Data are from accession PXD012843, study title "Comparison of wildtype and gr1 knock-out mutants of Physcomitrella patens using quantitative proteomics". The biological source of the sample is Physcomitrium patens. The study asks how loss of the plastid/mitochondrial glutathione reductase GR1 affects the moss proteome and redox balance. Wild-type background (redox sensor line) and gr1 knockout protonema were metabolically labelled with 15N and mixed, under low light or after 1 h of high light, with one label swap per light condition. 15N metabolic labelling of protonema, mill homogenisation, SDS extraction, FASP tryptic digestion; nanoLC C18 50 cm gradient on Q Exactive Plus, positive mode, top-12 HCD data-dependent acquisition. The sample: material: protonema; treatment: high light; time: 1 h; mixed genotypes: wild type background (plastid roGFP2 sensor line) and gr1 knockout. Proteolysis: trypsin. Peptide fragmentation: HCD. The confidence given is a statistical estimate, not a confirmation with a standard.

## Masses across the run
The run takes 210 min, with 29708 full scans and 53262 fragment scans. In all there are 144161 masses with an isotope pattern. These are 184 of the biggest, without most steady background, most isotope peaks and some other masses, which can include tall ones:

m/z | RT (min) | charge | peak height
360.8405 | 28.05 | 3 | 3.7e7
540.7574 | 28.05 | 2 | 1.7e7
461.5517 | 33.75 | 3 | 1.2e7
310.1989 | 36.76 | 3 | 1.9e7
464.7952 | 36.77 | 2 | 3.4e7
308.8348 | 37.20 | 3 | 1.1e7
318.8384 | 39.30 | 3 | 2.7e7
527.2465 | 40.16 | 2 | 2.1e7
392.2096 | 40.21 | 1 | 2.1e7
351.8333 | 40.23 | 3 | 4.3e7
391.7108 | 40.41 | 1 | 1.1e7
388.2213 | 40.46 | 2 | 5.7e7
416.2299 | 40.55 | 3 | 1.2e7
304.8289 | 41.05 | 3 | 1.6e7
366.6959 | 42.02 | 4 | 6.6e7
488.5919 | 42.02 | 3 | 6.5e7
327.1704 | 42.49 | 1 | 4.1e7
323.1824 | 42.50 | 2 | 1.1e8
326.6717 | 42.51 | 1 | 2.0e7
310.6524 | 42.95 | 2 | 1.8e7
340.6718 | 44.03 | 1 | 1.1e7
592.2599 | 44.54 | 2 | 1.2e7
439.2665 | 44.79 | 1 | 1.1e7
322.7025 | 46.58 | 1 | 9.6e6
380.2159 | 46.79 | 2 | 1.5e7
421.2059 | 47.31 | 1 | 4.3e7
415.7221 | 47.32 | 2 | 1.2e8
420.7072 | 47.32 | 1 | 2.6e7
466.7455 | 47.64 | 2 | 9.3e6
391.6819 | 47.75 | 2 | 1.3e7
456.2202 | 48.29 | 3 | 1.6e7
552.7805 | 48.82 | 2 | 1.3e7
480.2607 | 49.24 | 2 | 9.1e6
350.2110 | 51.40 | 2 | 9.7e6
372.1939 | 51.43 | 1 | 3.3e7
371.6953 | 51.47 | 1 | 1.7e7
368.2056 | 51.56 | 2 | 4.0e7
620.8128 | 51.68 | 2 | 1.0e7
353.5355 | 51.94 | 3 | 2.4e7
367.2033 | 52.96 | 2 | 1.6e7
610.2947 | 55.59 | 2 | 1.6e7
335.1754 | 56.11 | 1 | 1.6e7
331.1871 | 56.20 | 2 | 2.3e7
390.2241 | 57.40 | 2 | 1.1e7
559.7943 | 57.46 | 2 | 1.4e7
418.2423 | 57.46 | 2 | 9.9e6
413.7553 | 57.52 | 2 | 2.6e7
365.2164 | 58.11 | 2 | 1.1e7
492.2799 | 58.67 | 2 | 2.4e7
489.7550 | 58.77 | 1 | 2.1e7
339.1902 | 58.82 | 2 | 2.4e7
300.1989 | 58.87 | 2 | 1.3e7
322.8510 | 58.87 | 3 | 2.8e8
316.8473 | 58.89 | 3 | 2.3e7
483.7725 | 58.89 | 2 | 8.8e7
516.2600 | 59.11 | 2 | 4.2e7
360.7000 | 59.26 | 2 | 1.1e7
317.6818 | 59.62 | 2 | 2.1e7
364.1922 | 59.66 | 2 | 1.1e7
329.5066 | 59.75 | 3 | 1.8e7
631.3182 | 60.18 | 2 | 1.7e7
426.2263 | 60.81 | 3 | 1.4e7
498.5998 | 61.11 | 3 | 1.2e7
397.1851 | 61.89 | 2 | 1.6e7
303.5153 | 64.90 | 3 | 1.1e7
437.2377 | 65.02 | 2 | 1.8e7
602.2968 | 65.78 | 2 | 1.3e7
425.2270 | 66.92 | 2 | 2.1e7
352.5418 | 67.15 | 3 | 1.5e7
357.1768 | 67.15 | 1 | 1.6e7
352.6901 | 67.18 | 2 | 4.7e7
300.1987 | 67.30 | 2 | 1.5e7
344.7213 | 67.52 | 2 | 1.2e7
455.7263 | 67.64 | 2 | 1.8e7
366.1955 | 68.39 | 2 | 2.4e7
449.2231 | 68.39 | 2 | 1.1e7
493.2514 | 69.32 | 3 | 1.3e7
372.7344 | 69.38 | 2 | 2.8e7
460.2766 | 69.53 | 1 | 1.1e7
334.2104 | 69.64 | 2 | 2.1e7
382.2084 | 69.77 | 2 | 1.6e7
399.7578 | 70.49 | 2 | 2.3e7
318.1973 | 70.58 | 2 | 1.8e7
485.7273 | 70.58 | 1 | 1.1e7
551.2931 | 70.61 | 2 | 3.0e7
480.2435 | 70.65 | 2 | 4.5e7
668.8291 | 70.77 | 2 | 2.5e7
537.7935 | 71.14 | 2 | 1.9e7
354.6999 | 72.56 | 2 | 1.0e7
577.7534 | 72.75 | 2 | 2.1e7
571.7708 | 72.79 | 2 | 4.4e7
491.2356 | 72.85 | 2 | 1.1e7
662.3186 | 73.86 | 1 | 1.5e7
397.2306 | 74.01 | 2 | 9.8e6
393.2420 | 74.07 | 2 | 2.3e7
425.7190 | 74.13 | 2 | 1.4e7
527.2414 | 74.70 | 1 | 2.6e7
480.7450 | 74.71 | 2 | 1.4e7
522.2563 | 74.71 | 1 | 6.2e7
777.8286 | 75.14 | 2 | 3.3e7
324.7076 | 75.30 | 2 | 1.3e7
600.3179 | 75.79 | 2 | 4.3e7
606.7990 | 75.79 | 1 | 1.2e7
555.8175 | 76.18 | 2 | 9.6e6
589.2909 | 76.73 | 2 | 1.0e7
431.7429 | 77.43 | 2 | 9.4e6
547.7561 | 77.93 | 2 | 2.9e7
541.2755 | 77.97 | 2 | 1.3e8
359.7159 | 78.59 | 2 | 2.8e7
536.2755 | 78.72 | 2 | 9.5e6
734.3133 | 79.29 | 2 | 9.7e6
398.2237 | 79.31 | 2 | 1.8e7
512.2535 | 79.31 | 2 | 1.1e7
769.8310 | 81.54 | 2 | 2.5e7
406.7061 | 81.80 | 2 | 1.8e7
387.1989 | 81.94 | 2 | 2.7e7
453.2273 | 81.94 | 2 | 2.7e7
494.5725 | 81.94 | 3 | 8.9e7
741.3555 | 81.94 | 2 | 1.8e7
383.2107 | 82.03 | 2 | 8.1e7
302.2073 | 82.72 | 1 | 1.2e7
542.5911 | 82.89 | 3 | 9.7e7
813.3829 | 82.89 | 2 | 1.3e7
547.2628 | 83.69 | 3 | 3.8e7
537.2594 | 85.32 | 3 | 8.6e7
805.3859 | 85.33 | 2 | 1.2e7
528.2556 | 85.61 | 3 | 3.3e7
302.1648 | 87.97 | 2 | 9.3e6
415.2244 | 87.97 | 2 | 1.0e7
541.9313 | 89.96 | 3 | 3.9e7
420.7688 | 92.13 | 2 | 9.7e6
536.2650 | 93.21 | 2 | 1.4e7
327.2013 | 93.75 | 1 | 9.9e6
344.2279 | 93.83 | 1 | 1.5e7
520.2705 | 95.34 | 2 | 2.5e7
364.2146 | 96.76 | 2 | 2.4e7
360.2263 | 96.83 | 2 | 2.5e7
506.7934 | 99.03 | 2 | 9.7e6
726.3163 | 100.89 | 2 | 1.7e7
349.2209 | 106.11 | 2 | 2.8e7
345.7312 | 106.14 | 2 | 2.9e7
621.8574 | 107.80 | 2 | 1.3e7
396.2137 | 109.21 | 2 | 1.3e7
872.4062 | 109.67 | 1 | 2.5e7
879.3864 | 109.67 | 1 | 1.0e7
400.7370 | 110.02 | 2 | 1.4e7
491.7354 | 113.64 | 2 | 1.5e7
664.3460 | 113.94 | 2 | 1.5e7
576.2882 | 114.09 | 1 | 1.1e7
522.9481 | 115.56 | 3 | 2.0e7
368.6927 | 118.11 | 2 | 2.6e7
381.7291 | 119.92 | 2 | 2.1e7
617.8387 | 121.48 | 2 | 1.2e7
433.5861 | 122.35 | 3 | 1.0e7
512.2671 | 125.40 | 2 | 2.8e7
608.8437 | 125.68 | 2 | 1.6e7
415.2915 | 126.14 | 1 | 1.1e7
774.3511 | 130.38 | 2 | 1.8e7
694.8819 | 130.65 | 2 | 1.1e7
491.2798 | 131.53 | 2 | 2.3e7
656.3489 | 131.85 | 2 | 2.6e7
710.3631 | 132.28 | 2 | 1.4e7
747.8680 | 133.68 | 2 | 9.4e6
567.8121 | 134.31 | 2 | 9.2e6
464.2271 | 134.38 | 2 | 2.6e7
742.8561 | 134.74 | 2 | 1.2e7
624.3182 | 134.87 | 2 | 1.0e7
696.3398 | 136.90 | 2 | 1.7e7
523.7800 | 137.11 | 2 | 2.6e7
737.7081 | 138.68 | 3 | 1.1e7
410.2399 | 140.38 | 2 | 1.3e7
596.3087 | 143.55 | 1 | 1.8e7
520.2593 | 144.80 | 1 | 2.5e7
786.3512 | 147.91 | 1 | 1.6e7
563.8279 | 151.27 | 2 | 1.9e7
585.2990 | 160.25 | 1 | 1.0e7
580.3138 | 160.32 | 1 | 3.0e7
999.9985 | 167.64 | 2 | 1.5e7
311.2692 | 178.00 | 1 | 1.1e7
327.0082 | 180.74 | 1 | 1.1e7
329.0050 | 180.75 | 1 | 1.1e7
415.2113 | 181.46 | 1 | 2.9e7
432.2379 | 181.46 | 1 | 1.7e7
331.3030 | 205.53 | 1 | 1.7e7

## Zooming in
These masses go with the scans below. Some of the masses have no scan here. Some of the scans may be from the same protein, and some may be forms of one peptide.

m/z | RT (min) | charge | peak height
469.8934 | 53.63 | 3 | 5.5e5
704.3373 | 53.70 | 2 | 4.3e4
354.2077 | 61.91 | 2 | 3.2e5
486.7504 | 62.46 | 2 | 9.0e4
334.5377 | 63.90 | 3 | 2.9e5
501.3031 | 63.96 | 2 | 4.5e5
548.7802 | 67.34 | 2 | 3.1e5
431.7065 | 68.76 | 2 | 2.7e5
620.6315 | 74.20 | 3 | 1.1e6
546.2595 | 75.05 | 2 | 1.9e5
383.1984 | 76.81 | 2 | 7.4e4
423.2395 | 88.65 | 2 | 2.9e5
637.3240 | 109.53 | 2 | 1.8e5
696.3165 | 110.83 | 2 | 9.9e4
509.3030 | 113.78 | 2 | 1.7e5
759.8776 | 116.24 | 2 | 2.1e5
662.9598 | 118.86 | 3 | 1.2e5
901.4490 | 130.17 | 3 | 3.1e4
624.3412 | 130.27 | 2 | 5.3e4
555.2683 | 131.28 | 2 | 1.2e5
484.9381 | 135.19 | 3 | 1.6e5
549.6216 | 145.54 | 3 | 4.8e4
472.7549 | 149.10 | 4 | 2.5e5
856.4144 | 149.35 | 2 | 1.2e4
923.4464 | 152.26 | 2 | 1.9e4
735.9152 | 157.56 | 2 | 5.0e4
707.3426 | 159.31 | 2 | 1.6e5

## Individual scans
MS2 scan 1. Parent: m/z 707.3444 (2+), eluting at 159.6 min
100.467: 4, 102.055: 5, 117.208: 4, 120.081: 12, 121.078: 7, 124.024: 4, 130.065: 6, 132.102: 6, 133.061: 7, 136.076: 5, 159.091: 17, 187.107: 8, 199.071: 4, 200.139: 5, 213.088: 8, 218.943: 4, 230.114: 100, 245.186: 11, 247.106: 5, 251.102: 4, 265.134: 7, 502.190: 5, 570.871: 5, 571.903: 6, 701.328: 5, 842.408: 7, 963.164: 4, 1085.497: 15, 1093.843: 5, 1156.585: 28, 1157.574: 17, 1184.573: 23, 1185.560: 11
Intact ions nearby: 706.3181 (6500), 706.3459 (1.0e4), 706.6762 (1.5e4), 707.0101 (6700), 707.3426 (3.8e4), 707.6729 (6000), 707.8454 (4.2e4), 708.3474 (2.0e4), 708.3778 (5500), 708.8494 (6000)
Sequence: DRDDILNWGVPN
Conf.: 90%
Competing matches: none close
Source protein: Pyruvate kinase (PHYPA_031193, A0A2K1I9U4)
Fragment assignments:
ion	m/z
y1	133.061
W immonium	159.091
y2-NH3	213.088
y2	230.114
b4	502.190
b7	842.408
b9	1085.497
b10	1184.573

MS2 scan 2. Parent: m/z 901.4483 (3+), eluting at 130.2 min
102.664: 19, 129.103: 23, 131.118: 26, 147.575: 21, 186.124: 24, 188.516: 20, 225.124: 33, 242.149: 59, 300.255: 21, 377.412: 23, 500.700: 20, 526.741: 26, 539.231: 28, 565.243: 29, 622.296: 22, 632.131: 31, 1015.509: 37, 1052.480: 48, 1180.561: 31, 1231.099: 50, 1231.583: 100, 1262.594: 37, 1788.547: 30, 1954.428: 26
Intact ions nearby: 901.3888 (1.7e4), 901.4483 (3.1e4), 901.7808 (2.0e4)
Sequence: IQTSNEGPSVELGKPLPGSDSFEASR
Conf.: 60%
Competing matches: other (40%)
Source protein: Peptidase S54 rhomboid domain-containing protein (LOC112278528, A9TNZ0), if the peptide is right
Fragment assignments:
ion	m/z
int(GK)	186.124
b2-NH3	225.124
b2	242.149
y10 2+	526.741
y20 2+	1015.509
y10	1052.480
y23 2+	1180.561
y24 2+	1231.099
y12	1262.594

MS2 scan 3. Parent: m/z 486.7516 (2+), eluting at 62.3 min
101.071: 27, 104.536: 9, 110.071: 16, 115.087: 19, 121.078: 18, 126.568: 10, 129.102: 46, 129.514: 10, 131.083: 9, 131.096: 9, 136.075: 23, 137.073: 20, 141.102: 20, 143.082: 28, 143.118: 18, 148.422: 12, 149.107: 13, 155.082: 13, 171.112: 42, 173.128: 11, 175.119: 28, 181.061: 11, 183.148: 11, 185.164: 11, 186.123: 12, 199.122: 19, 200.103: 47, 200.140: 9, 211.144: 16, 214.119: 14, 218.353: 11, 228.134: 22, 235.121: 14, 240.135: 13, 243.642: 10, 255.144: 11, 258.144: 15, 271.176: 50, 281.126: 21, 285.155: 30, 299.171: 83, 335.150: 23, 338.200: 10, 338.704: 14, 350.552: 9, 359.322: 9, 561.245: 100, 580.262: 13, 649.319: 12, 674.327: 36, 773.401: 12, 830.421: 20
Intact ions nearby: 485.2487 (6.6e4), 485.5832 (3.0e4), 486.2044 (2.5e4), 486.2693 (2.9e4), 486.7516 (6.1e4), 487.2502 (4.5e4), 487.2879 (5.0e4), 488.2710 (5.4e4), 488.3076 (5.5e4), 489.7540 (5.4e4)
Sequence: AAGVIPEC[+57.0215]R
Conf.: 99%
Competing matches: none close
Source protein: Plastid ribosomal protein S21 (LOC112272979, A9TIY3)
Fragment assignments:
ion	m/z
a2	115.087
b2	143.082
y1	175.119
b3	200.103
int(AGV)	228.134
a4	271.176
y4 2+	281.126
b4	299.171
y2	335.150
y4	561.245
y5	674.327
y6	773.401
y7	830.421

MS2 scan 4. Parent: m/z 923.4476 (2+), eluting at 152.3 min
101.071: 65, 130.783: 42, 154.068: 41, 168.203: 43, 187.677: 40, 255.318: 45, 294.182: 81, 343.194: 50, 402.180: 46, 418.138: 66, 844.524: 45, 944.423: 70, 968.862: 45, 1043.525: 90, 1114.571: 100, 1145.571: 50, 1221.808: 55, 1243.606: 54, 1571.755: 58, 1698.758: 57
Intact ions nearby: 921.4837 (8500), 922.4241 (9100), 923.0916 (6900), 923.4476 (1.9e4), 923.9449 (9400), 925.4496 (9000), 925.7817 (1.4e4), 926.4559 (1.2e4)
Sequence: IC[+57.0215]QEAEASLDYSAIFK at M+1
Conf.: 90%
Competing matches: none close
Source protein: a variant or close relative of Pyruvate kinase (PHYPA_031193, A0A2K1I9U4)
Fragment assignments:
ion	m/z
Q immonium	101.071
y2	294.182
b3	402.180
int(C[+57.0215]QE)	418.138
y9	1043.525
y10	1114.571
y11	1243.606
y14	1571.755
b15	1698.758

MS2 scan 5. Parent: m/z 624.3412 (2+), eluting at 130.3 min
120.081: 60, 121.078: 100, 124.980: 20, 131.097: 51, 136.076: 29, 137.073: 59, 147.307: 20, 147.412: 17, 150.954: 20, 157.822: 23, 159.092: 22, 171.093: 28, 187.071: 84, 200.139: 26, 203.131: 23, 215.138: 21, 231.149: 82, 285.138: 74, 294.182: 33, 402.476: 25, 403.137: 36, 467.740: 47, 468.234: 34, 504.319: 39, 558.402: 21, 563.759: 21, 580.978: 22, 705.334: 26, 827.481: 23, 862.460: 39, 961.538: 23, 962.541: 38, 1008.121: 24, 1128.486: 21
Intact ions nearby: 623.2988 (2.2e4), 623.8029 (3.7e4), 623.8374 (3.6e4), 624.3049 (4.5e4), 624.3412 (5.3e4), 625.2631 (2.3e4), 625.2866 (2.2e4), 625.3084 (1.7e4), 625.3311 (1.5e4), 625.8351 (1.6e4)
Sequence: EGVVGEATPLFK at M+1
Conf.: 85%
Competing matches: other (15%)
Source protein: Uncharacterized protein (LOC112280840, A0A2K1KM96)
Fragment assignments:
ion	m/z
F immonium	120.081
b2	187.071
y2	294.182
y4	504.319
y9	961.538
y9 isotope	962.541

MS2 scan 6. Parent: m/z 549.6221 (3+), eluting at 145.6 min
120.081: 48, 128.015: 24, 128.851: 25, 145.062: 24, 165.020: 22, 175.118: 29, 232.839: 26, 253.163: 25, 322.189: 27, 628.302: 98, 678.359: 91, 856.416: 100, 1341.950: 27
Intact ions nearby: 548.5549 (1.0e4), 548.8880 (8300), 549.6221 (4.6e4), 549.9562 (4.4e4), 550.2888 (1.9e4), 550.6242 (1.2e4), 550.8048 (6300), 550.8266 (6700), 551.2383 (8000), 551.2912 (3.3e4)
Sequence: LRENDLDINELFR
Conf.: 90%
Competing matches: none close
Source protein: MPN domain-containing protein (LOC112293506, A9TB60)
Fragment assignments:
ion	m/z
F immonium	120.081
y1	175.118
b2-NH3	253.163
y2	322.189
b5	628.302
y5	678.359
b7	856.416

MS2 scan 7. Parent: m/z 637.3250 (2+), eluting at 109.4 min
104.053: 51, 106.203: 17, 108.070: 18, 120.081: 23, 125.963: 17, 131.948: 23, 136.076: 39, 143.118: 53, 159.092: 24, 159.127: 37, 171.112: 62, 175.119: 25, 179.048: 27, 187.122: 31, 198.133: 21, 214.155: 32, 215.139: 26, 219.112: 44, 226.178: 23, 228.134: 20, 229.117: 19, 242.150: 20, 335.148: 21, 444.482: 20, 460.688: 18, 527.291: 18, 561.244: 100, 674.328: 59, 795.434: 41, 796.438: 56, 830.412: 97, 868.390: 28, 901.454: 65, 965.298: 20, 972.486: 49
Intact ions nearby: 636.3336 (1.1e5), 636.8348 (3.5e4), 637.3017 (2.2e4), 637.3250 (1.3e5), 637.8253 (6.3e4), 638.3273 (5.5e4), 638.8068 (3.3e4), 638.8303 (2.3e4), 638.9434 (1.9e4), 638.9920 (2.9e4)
Compared with scan 3, this peptide measures about 301.15 Da heavier. Shared peaks include scan 3's y1, y2, y4, y5 and y7.
Sequence: AVMAAGVIPEC[+57.0215]R
Conf.: 99%
Competing matches: none close
Source protein: Plastid ribosomal protein S21 (LOC112272979, A9TIY3)
Fragment assignments:
ion	m/z
M immonium	104.053
a2	143.118
b2	171.112
y1	175.119
int(AGV)	228.134
y2	335.148
y4	561.244
y5	674.328
y7	830.412
y8	901.454
y9	972.486

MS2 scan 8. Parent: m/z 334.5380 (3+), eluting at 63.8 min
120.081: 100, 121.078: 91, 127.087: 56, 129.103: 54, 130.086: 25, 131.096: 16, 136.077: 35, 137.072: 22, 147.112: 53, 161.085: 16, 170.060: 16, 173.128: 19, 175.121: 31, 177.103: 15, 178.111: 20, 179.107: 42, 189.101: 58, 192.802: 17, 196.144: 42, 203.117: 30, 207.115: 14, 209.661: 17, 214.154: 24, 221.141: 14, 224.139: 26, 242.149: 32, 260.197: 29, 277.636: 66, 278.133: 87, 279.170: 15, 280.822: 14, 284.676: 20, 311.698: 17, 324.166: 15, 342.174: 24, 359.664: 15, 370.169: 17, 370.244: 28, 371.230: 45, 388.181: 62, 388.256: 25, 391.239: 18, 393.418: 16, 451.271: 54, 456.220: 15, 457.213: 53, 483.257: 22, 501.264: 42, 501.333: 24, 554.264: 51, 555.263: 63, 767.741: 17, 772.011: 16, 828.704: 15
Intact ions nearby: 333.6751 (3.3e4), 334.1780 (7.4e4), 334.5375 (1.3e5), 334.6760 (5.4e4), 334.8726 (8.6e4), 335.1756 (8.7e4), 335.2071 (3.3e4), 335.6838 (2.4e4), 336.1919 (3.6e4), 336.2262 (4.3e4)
Sequence: KGSDLIQIK
Conf.: 98%
Competing matches: none close
Source protein: Pyruvate kinase (PHYPA_031193, A0A2K1I9U4)
Fragment assignments:
ion	m/z
y1-H2O	129.103
y1-NH3	130.086
y1	147.112
y2	260.197
b4-H2O	370.169
y3-H2O	370.244
y3-NH3	371.230
b4	388.181
y3	388.256
b5-H2O	483.257
b5	501.264
y4	501.333

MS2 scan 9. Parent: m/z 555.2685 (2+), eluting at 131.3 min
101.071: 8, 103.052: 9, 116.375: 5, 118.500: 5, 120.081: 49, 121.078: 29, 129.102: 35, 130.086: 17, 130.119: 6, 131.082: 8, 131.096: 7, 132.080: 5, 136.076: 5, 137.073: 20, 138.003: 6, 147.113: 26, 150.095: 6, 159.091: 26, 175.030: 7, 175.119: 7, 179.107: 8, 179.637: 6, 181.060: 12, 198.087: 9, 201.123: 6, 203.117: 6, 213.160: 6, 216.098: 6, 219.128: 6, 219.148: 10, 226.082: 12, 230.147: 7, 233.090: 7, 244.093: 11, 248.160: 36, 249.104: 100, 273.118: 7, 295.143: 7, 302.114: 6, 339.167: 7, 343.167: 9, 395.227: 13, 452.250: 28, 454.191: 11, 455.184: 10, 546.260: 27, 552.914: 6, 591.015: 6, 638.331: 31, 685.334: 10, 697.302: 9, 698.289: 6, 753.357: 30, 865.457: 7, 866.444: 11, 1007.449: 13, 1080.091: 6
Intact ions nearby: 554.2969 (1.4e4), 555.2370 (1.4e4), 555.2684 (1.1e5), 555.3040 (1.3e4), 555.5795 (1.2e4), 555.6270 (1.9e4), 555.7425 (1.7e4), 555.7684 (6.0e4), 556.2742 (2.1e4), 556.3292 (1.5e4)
Sequence: QDLDWGFTK
Conf.: 99%
Competing matches: none close
Source protein: Purple acid phosphatase (LOC112285922, A0A2K1K5V2)
Fragment assignments:
ion	m/z
a1	101.071
F immonium	120.081
y1-H2O	129.102
y1-NH3	130.086
y1	147.113
W immonium	159.091
a2	216.098
b2-H2O	226.082
y2-H2O	230.147
b2	244.093
y2	248.160
int(DW)	302.114
b3-H2O	339.167
y3	395.227
y4	452.250
b4-H2O	454.191
precursor-H2O 2+	546.260
y5	638.331
y6	753.357
y7	866.444

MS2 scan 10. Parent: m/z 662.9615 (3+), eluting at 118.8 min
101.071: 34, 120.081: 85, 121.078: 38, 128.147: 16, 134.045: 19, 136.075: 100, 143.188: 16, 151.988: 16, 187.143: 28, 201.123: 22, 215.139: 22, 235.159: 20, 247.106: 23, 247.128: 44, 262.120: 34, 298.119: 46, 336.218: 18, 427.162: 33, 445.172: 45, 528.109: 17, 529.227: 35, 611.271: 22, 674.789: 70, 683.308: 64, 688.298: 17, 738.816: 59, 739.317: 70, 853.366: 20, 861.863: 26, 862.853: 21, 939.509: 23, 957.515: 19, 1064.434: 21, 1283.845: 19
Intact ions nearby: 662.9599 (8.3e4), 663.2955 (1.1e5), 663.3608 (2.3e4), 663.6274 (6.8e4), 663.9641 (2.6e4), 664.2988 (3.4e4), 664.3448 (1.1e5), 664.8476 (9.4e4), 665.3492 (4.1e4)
Sequence: FNFSHGTHEYQQYTLD
Conf.: 90%
Competing matches: none close
Source protein: Pyruvate kinase (PHYPA_031193, A0A2K1I9U4)
Fragment assignments:
ion	m/z
Q immonium	101.071
F immonium	120.081
y1	134.045
Y immonium	136.075
int(TL-CO)	187.143
int(TL)	215.139
y2	247.128
b2	262.120
b9 2+	529.227
b11 2+	674.789
b12 2+	738.816
b12 2+ isotope	739.317
b14-H2O 2+	861.863

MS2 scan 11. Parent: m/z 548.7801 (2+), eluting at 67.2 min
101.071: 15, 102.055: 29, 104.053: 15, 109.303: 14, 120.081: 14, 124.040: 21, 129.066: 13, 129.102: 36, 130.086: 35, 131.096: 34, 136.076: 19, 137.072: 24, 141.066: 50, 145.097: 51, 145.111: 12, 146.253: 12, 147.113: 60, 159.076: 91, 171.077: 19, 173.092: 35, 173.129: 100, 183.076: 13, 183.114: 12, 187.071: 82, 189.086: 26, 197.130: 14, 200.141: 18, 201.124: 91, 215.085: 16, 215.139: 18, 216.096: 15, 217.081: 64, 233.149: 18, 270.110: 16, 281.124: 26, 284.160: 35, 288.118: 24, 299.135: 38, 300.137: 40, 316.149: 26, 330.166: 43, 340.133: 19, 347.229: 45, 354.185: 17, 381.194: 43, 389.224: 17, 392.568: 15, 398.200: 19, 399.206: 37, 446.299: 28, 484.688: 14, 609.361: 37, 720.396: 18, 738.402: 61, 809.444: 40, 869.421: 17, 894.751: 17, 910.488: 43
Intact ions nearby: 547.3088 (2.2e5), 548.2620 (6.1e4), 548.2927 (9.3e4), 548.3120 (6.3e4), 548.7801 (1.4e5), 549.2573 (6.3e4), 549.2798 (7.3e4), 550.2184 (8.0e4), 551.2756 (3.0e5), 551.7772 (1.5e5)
Sequence: GETAEYVTVK
Conf.: 99%
Competing matches: none close
Source protein: Purple acid phosphatase (LOC112285922, A0A2K1K5V2)
Fragment assignments:
ion	m/z
E immonium	102.055
y1-H2O	129.102
y1-NH3	130.086
Y immonium	136.076
y1	147.113
a2	159.076
b2	187.071
b3-H2O	270.110
b3	288.118
y3	347.229
y4	446.299
y5	609.361
y6-H2O	720.396
y6	738.402
y7	809.444
y8	910.488

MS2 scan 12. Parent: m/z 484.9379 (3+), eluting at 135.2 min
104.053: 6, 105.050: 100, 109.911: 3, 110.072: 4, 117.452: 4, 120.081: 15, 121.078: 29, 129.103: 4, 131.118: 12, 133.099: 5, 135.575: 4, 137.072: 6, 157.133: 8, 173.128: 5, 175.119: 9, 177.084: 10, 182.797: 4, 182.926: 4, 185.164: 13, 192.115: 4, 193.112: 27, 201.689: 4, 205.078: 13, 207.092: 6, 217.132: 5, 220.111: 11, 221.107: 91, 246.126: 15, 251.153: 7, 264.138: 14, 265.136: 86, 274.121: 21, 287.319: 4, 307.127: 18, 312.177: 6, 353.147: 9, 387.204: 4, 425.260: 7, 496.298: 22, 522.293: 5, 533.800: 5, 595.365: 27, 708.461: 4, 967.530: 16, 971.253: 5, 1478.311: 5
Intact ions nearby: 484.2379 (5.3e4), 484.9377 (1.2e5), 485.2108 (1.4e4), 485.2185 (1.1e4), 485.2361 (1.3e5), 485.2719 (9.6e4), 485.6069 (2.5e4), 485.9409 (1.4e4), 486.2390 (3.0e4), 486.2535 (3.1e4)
Sequence: LC[+57.0215]LVGDSIVALHR
Conf.: 99%
Competing matches: none close
Source protein: Pyruvate kinase (PHYPA_031193, A0A2K1I9U4)
Fragment assignments:
ion	m/z
H immonium	110.072
y1	175.119
a2	246.126
b2	274.121
y2	312.177
b3	387.204
y3	425.260
y4	496.298
y10 2+	533.800
y5	595.365
y9	967.530

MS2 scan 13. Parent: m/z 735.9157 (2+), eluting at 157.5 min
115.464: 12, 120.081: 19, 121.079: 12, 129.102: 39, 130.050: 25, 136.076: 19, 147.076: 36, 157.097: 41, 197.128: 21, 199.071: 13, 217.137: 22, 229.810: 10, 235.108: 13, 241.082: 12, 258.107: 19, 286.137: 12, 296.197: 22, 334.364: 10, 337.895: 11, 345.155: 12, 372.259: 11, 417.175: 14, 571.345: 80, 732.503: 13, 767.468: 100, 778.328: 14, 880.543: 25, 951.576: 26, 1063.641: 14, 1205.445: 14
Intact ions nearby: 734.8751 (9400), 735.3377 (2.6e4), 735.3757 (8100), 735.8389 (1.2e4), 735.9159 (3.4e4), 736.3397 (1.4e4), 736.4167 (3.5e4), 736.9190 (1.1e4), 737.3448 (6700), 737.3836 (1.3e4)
Sequence: GVESFAIPVPVVEK
Conf.: 90%
Competing matches: none close
Source protein: Transaldolase (LOC112276454, A0A2K1IH05)
Fragment assignments:
ion	m/z
F immonium	120.081
a2	129.102
b2	157.097
int(PV)	197.128
int(SF)	235.108
b3	286.137
int(VPV)	296.197
y5	571.345
y7	767.468
y8	880.543
y9	951.576

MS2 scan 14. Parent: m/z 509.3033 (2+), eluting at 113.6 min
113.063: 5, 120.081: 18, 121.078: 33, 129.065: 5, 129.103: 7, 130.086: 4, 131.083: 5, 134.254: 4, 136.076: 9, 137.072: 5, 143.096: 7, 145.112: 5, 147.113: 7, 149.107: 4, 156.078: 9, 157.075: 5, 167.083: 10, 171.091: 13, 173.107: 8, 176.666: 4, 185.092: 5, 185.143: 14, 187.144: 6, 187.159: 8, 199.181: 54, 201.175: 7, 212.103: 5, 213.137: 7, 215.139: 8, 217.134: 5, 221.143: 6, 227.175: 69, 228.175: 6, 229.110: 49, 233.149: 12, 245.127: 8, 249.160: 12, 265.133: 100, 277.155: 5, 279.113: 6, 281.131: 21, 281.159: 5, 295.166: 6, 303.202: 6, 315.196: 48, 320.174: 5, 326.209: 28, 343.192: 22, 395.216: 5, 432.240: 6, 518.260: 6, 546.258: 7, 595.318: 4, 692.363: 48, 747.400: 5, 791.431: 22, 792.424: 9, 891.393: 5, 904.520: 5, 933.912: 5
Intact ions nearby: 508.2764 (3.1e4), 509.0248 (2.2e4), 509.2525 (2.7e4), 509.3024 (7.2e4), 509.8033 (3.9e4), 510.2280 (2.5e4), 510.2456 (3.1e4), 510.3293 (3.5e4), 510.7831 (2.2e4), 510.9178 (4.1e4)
Sequence: ILVPYEGVK
Conf.: 99%
Competing matches: none close
Source protein: Ammonium transporter (LOC112295629, A9RX74)
Fragment assignments:
ion	m/z
y1-H2O	129.103
y1-NH3	130.086
Y immonium	136.076
y1	147.113
a2	199.181
b2	227.175
y3	303.202
y4	432.240
int(PYEGV)	546.258
y5	595.318
y6	692.363
y7	791.431
y8	904.520

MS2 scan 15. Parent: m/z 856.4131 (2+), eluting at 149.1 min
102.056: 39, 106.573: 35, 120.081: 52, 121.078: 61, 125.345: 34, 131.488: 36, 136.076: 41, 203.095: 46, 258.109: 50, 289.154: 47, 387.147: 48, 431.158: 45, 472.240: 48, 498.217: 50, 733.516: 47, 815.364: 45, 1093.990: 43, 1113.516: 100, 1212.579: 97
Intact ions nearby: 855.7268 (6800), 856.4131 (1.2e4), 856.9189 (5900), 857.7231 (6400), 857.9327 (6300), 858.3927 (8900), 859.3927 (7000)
Sequence: AGEEIVGQLYNFEDK
Conf.: 90%
Competing matches: none close
Source protein: histidine--tRNA ligase (LOC112285188, A0A7I4E7I2)
Fragment assignments:
ion	m/z
E immonium	102.056
F immonium	120.081
Y immonium	136.076
b3	258.109
b4	387.147
y6	815.364
y9	1113.516
y10	1212.579

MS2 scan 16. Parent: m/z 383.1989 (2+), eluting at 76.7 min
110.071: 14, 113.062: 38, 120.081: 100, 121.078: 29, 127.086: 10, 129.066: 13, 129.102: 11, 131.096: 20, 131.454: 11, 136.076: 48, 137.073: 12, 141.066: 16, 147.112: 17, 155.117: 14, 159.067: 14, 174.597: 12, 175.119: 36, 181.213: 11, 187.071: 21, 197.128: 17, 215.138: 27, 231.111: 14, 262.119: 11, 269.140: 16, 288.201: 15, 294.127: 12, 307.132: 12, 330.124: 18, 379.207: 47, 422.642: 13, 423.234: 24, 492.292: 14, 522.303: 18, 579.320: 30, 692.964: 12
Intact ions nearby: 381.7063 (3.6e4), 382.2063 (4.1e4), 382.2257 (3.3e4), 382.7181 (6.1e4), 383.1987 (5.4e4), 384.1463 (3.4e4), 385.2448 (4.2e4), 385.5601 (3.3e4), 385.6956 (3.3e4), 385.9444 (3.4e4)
Sequence: ADSLFGR
Conf.: 55%
Competing matches: other (45%)
Source protein: Uncharacterized protein (LOC112280840, A0A2K1KM96), if the peptide is right
Fragment assignments:
ion	m/z
F immonium	120.081
y1	175.119
b2	187.071
y3	379.207
y4	492.292
y5	579.320

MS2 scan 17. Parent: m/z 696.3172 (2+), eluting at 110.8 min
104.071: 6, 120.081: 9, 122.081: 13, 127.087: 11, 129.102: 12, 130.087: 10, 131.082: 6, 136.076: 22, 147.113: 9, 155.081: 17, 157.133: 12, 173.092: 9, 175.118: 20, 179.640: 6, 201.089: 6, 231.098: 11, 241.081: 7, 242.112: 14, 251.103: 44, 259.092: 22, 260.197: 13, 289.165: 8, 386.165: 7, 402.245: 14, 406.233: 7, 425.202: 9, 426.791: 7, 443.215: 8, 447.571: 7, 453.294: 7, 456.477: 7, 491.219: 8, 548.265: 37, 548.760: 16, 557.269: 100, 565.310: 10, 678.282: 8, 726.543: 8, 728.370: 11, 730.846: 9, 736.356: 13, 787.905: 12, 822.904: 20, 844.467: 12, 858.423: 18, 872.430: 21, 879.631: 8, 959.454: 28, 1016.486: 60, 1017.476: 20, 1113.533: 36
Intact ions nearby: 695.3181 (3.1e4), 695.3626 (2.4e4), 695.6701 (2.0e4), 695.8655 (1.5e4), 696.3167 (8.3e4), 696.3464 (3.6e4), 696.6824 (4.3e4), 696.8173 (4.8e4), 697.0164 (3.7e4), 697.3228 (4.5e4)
Sequence: DYPGSGSYYLNR
Conf.: 99%
Competing matches: none close
Source protein: Purple acid phosphatase (LOC112285922, A0A2K1K5V2)
Fragment assignments:
ion	m/z
int(PG-CO)	127.087
Y immonium	136.076
int(PG)	155.081
y1	175.118
int(PGS)	242.112
a2	251.103
y2	289.165
int(PGSGS)	386.165
y3	402.245
y10-H2O 2+	548.265
y10-NH3 2+	548.760
y10 2+	557.269
y4	565.310
y5	728.370
y7	872.430
y8	959.454
y9	1016.486
y10	1113.533

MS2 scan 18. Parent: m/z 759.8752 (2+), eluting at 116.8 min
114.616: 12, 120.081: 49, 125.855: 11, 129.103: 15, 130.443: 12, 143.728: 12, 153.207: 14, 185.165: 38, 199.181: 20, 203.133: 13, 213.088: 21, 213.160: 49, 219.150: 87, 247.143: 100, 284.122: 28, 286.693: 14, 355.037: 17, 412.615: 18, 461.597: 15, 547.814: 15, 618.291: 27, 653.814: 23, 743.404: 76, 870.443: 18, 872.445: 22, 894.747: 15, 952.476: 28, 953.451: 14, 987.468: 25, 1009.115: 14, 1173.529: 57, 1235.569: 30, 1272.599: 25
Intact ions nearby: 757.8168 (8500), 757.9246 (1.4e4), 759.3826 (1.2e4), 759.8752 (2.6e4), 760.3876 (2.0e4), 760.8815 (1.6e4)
Sequence: VFVGEDEPADSVVR
Conf.: 90%
Competing matches: none close
Source protein: Plastid ribosomal protein S21 (LOC112272979, A9TIY3)
Fragment assignments:
ion	m/z
F immonium	120.081
a2	219.150
b2	247.143
int(PAD)	284.122
y7	743.404
y8	872.445
y9	987.468
y11	1173.529
y12	1272.599

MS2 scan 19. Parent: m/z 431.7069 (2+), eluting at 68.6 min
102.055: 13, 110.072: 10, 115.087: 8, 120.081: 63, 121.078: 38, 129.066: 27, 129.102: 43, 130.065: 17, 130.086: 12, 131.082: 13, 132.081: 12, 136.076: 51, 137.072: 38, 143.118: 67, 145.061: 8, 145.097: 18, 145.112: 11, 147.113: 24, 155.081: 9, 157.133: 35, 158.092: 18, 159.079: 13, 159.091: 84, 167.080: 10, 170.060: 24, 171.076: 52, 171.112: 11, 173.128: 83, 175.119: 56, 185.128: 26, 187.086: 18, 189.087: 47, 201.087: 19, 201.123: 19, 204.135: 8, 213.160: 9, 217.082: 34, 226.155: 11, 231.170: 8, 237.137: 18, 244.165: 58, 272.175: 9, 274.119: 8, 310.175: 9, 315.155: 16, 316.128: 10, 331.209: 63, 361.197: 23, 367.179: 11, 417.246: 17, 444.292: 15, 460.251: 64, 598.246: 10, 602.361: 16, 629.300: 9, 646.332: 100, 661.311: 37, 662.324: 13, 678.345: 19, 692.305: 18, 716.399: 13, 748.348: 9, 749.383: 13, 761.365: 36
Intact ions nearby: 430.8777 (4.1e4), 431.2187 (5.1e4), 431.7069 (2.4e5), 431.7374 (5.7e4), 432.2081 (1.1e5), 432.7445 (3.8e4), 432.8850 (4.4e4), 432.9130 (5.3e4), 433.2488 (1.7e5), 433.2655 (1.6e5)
Sequence: TDWEGVR
Conf.: 99%
Competing matches: none close
Source protein: NAD(P)-binding domain-containing protein (LOC112295347, A0A2K1IZZ3)
Fragment assignments:
ion	m/z
E immonium	102.055
y1-NH3	158.092
W immonium	159.091
y1	175.119
a2	189.087
b2	217.082
y5-NH3 2+	315.155
y3	331.209
y4	460.251
y5-NH3	629.300
y5	646.332
y6	761.365

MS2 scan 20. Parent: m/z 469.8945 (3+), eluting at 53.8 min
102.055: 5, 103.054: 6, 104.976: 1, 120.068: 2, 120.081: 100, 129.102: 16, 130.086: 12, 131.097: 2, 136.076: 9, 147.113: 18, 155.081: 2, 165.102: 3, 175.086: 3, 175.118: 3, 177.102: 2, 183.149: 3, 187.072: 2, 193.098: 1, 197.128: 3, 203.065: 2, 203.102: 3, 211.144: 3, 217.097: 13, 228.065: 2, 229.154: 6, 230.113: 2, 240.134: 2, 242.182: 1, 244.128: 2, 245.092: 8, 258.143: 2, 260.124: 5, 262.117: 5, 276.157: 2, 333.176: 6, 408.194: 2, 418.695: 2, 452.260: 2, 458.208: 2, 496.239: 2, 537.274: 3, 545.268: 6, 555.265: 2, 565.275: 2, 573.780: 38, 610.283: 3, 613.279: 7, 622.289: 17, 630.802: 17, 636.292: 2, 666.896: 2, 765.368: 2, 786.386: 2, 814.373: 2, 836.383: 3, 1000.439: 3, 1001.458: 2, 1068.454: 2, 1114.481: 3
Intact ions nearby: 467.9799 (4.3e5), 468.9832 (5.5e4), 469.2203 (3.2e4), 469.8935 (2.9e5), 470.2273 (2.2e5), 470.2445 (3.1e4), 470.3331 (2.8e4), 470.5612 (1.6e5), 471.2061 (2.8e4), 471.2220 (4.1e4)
Sequence: FNGPRPEGGYGEK
Conf.: 99%
Competing matches: none close
Source protein: Plastid ribosomal protein S21 (LOC112272979, A9TIY3)
Fragment assignments:
ion	m/z
E immonium	102.055
F immonium	120.081
y1-H2O	129.102
y1-NH3	130.086
Y immonium	136.076
y1	147.113
int(GP)	155.081
int(EG)	187.072
b2-NH3	245.092
y2-H2O	258.143
b2	262.117
y2	276.157
y3	333.176
y8 2+	418.695
y4	496.239
int(PRPEG)	537.274
y10 2+	545.268
b5-NH3	555.265
y11 2+	573.780
y6	610.283
y12 2+	630.802
y8	836.383

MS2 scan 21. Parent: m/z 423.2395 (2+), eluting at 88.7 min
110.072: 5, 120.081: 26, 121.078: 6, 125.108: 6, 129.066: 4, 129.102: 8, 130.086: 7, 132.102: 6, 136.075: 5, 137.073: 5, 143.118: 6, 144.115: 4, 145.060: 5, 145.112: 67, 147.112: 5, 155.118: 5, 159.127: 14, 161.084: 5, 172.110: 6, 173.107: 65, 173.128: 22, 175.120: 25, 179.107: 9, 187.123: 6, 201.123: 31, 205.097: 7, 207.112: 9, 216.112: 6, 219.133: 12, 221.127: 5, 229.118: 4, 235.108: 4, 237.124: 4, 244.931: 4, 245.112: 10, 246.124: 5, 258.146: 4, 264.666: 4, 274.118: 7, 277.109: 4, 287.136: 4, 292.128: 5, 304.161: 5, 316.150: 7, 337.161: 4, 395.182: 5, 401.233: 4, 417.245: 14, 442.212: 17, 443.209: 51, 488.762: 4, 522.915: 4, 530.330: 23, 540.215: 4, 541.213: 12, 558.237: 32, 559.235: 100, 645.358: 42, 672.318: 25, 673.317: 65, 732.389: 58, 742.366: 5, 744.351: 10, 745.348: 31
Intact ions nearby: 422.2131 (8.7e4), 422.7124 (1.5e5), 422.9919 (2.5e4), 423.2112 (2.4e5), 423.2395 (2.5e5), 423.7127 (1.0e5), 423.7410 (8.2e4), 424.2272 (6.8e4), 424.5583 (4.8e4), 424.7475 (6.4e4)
Sequence: LSDLLER
Conf.: 99%
Competing matches: none close
Source protein: RNA helicase (LOC112293260, A0A2K1KZR8)
Fragment assignments:
ion	m/z
a2	173.128
y1	175.120
b2	201.123
y2-NH3	287.136
y2	304.161
b3	316.150
y3	417.245
y4	530.330
y5	645.358
y6	732.389

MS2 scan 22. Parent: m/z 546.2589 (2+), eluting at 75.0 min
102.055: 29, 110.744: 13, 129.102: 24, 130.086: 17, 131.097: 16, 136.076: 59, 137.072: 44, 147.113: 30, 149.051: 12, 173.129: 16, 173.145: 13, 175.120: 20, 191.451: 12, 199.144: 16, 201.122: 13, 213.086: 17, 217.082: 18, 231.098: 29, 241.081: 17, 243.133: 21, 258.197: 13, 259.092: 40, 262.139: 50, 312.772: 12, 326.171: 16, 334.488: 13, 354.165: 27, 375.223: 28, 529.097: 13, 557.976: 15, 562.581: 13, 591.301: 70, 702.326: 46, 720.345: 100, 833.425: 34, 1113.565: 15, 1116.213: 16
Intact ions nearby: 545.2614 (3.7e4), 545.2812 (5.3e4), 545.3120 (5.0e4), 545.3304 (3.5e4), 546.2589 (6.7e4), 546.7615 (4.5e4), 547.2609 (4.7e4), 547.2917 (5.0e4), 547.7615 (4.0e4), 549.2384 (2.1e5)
Sequence: EEIESELDK
Conf.: 99%
Competing matches: none close
Source protein: histidine--tRNA ligase (LOC112285188, A0A7I4E7I2)
Fragment assignments:
ion	m/z
a1	102.055
y1-H2O	129.102
y1-NH3	130.086
y1	147.113
int(ES)	217.082
a2	231.098
b2-H2O	241.081
int(EI)	243.133
b2	259.092
y2	262.139
b3-H2O	354.165
y3	375.223
y5	591.301
y6-H2O	702.326
y6	720.345
y7	833.425

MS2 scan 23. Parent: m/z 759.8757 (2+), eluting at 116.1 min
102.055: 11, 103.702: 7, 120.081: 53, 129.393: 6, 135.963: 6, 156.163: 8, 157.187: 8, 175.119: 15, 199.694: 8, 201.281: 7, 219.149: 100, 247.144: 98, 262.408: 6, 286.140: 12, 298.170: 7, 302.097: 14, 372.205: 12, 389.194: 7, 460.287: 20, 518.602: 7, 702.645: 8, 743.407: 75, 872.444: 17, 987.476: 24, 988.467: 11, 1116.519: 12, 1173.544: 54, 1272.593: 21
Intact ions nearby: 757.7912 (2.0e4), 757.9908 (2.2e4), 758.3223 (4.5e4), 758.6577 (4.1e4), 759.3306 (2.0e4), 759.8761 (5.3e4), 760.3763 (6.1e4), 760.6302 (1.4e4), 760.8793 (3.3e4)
Same precursor as scan 18. Recurring here: scan 18's b2, y7, y8, y9, y11 and y12.
Sequence: VFVGEDEPADSVVR
Conf.: 99%
Competing matches: none close
Source protein: Plastid ribosomal protein S21 (LOC112272979, A9TIY3)
Fragment assignments:
ion	m/z
E immonium	102.055
F immonium	120.081
y1	175.119
a2	219.149
b2	247.144
int(VGE)	286.140
int(GED)	302.097
y7 2+	372.205
y4	460.287
y7	743.407
y8	872.444
y9	987.476
y10	1116.519
y11	1173.544
y12	1272.593

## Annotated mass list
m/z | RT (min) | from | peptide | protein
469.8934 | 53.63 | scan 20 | FNGPRPEGGYGEK | Plastid ribosomal protein S21 (A9TIY3)
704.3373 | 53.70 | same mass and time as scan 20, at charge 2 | FNGPRPEGGYGEK | Plastid ribosomal protein S21 (A9TIY3)
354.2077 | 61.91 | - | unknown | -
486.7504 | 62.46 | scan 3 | AAGVIPEC[+57.0215]R | Plastid ribosomal protein S21 (A9TIY3)
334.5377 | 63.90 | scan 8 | KGSDLIQIK | Pyruvate kinase (A0A2K1I9U4)
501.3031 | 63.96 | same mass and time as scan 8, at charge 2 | KGSDLIQIK | Pyruvate kinase (A0A2K1I9U4)
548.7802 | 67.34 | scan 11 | GETAEYVTVK | Purple acid phosphatase (A0A2K1K5V2)
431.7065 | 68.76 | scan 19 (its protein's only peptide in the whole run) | TDWEGVR | NAD(P)-binding domain-containing protein (A0A2K1IZZ3) (rests on one peptide)
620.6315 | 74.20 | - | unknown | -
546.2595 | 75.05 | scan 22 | EEIESELDK | histidine--tRNA ligase (A0A7I4E7I2)
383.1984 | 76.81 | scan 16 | ADSLFGR (uncertain) | Uncharacterized protein (A0A2K1KM96), if the peptide is right
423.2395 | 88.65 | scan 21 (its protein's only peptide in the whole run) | LSDLLER | RNA helicase (A0A2K1KZR8) (rests on one peptide)
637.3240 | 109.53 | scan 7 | AVMAAGVIPEC[+57.0215]R | Plastid ribosomal protein S21 (A9TIY3)
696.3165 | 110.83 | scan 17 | DYPGSGSYYLNR | Purple acid phosphatase (A0A2K1K5V2)
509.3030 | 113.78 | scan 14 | ILVPYEGVK | Ammonium transporter (A9RX74)
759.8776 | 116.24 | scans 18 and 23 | VFVGEDEPADSVVR | Plastid ribosomal protein S21 (A9TIY3)
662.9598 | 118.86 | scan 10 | FNFSHGTHEYQQYTLD | Pyruvate kinase (A0A2K1I9U4)
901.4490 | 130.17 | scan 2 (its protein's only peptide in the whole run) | IQTSNEGPSVELGKPLPGSDSFEASR (uncertain) | Peptidase S54 rhomboid domain-containing protein (A9TNZ0), if the peptide is right (rests on one peptide)
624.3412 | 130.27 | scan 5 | EGVVGEATPLFK at M+1 | Uncharacterized protein (A0A2K1KM96)
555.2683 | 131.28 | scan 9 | QDLDWGFTK | Purple acid phosphatase (A0A2K1K5V2)
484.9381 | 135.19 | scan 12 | LC[+57.0215]LVGDSIVALHR | Pyruvate kinase (A0A2K1I9U4)
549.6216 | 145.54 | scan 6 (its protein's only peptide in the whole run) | LRENDLDINELFR | MPN domain-containing protein (A9TB60) (rests on one peptide)
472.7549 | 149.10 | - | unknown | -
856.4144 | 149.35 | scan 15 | AGEEIVGQLYNFEDK | histidine--tRNA ligase (A0A7I4E7I2)
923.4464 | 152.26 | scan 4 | IC[+57.0215]QEAEASLDYSAIFK at M+1 | a variant or close relative of Pyruvate kinase (A0A2K1I9U4)
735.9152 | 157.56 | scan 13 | GVESFAIPVPVVEK | Transaldolase (A0A2K1IH05)
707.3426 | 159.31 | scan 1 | DRDDILNWGVPN | Pyruvate kinase (A0A2K1I9U4)

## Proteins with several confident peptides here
- Scans 1, 4, 8, 10 and 12: 5 peptides of Pyruvate kinase (PHYPA_031193, A0A2K1I9U4) or of its close relatives.
- Scans 3, 7, 18, 20 and 23: 4 peptides of Plastid ribosomal protein S21 (LOC112272979, A9TIY3). These scans cover residues 83-96, 101-112 and 141-153 of its 177 residues.
- Scans 9, 11 and 17: 3 peptides of Purple acid phosphatase (LOC112285922, A0A2K1K5V2). These scans cover residues 66-75, 383-394 and 566-574 of its 625 residues.
- Scans 15 and 22: 2 peptides of histidine--tRNA ligase (LOC112285188, A0A7I4E7I2). These scans cover residues 112-126 and 255-263 of its 482 residues.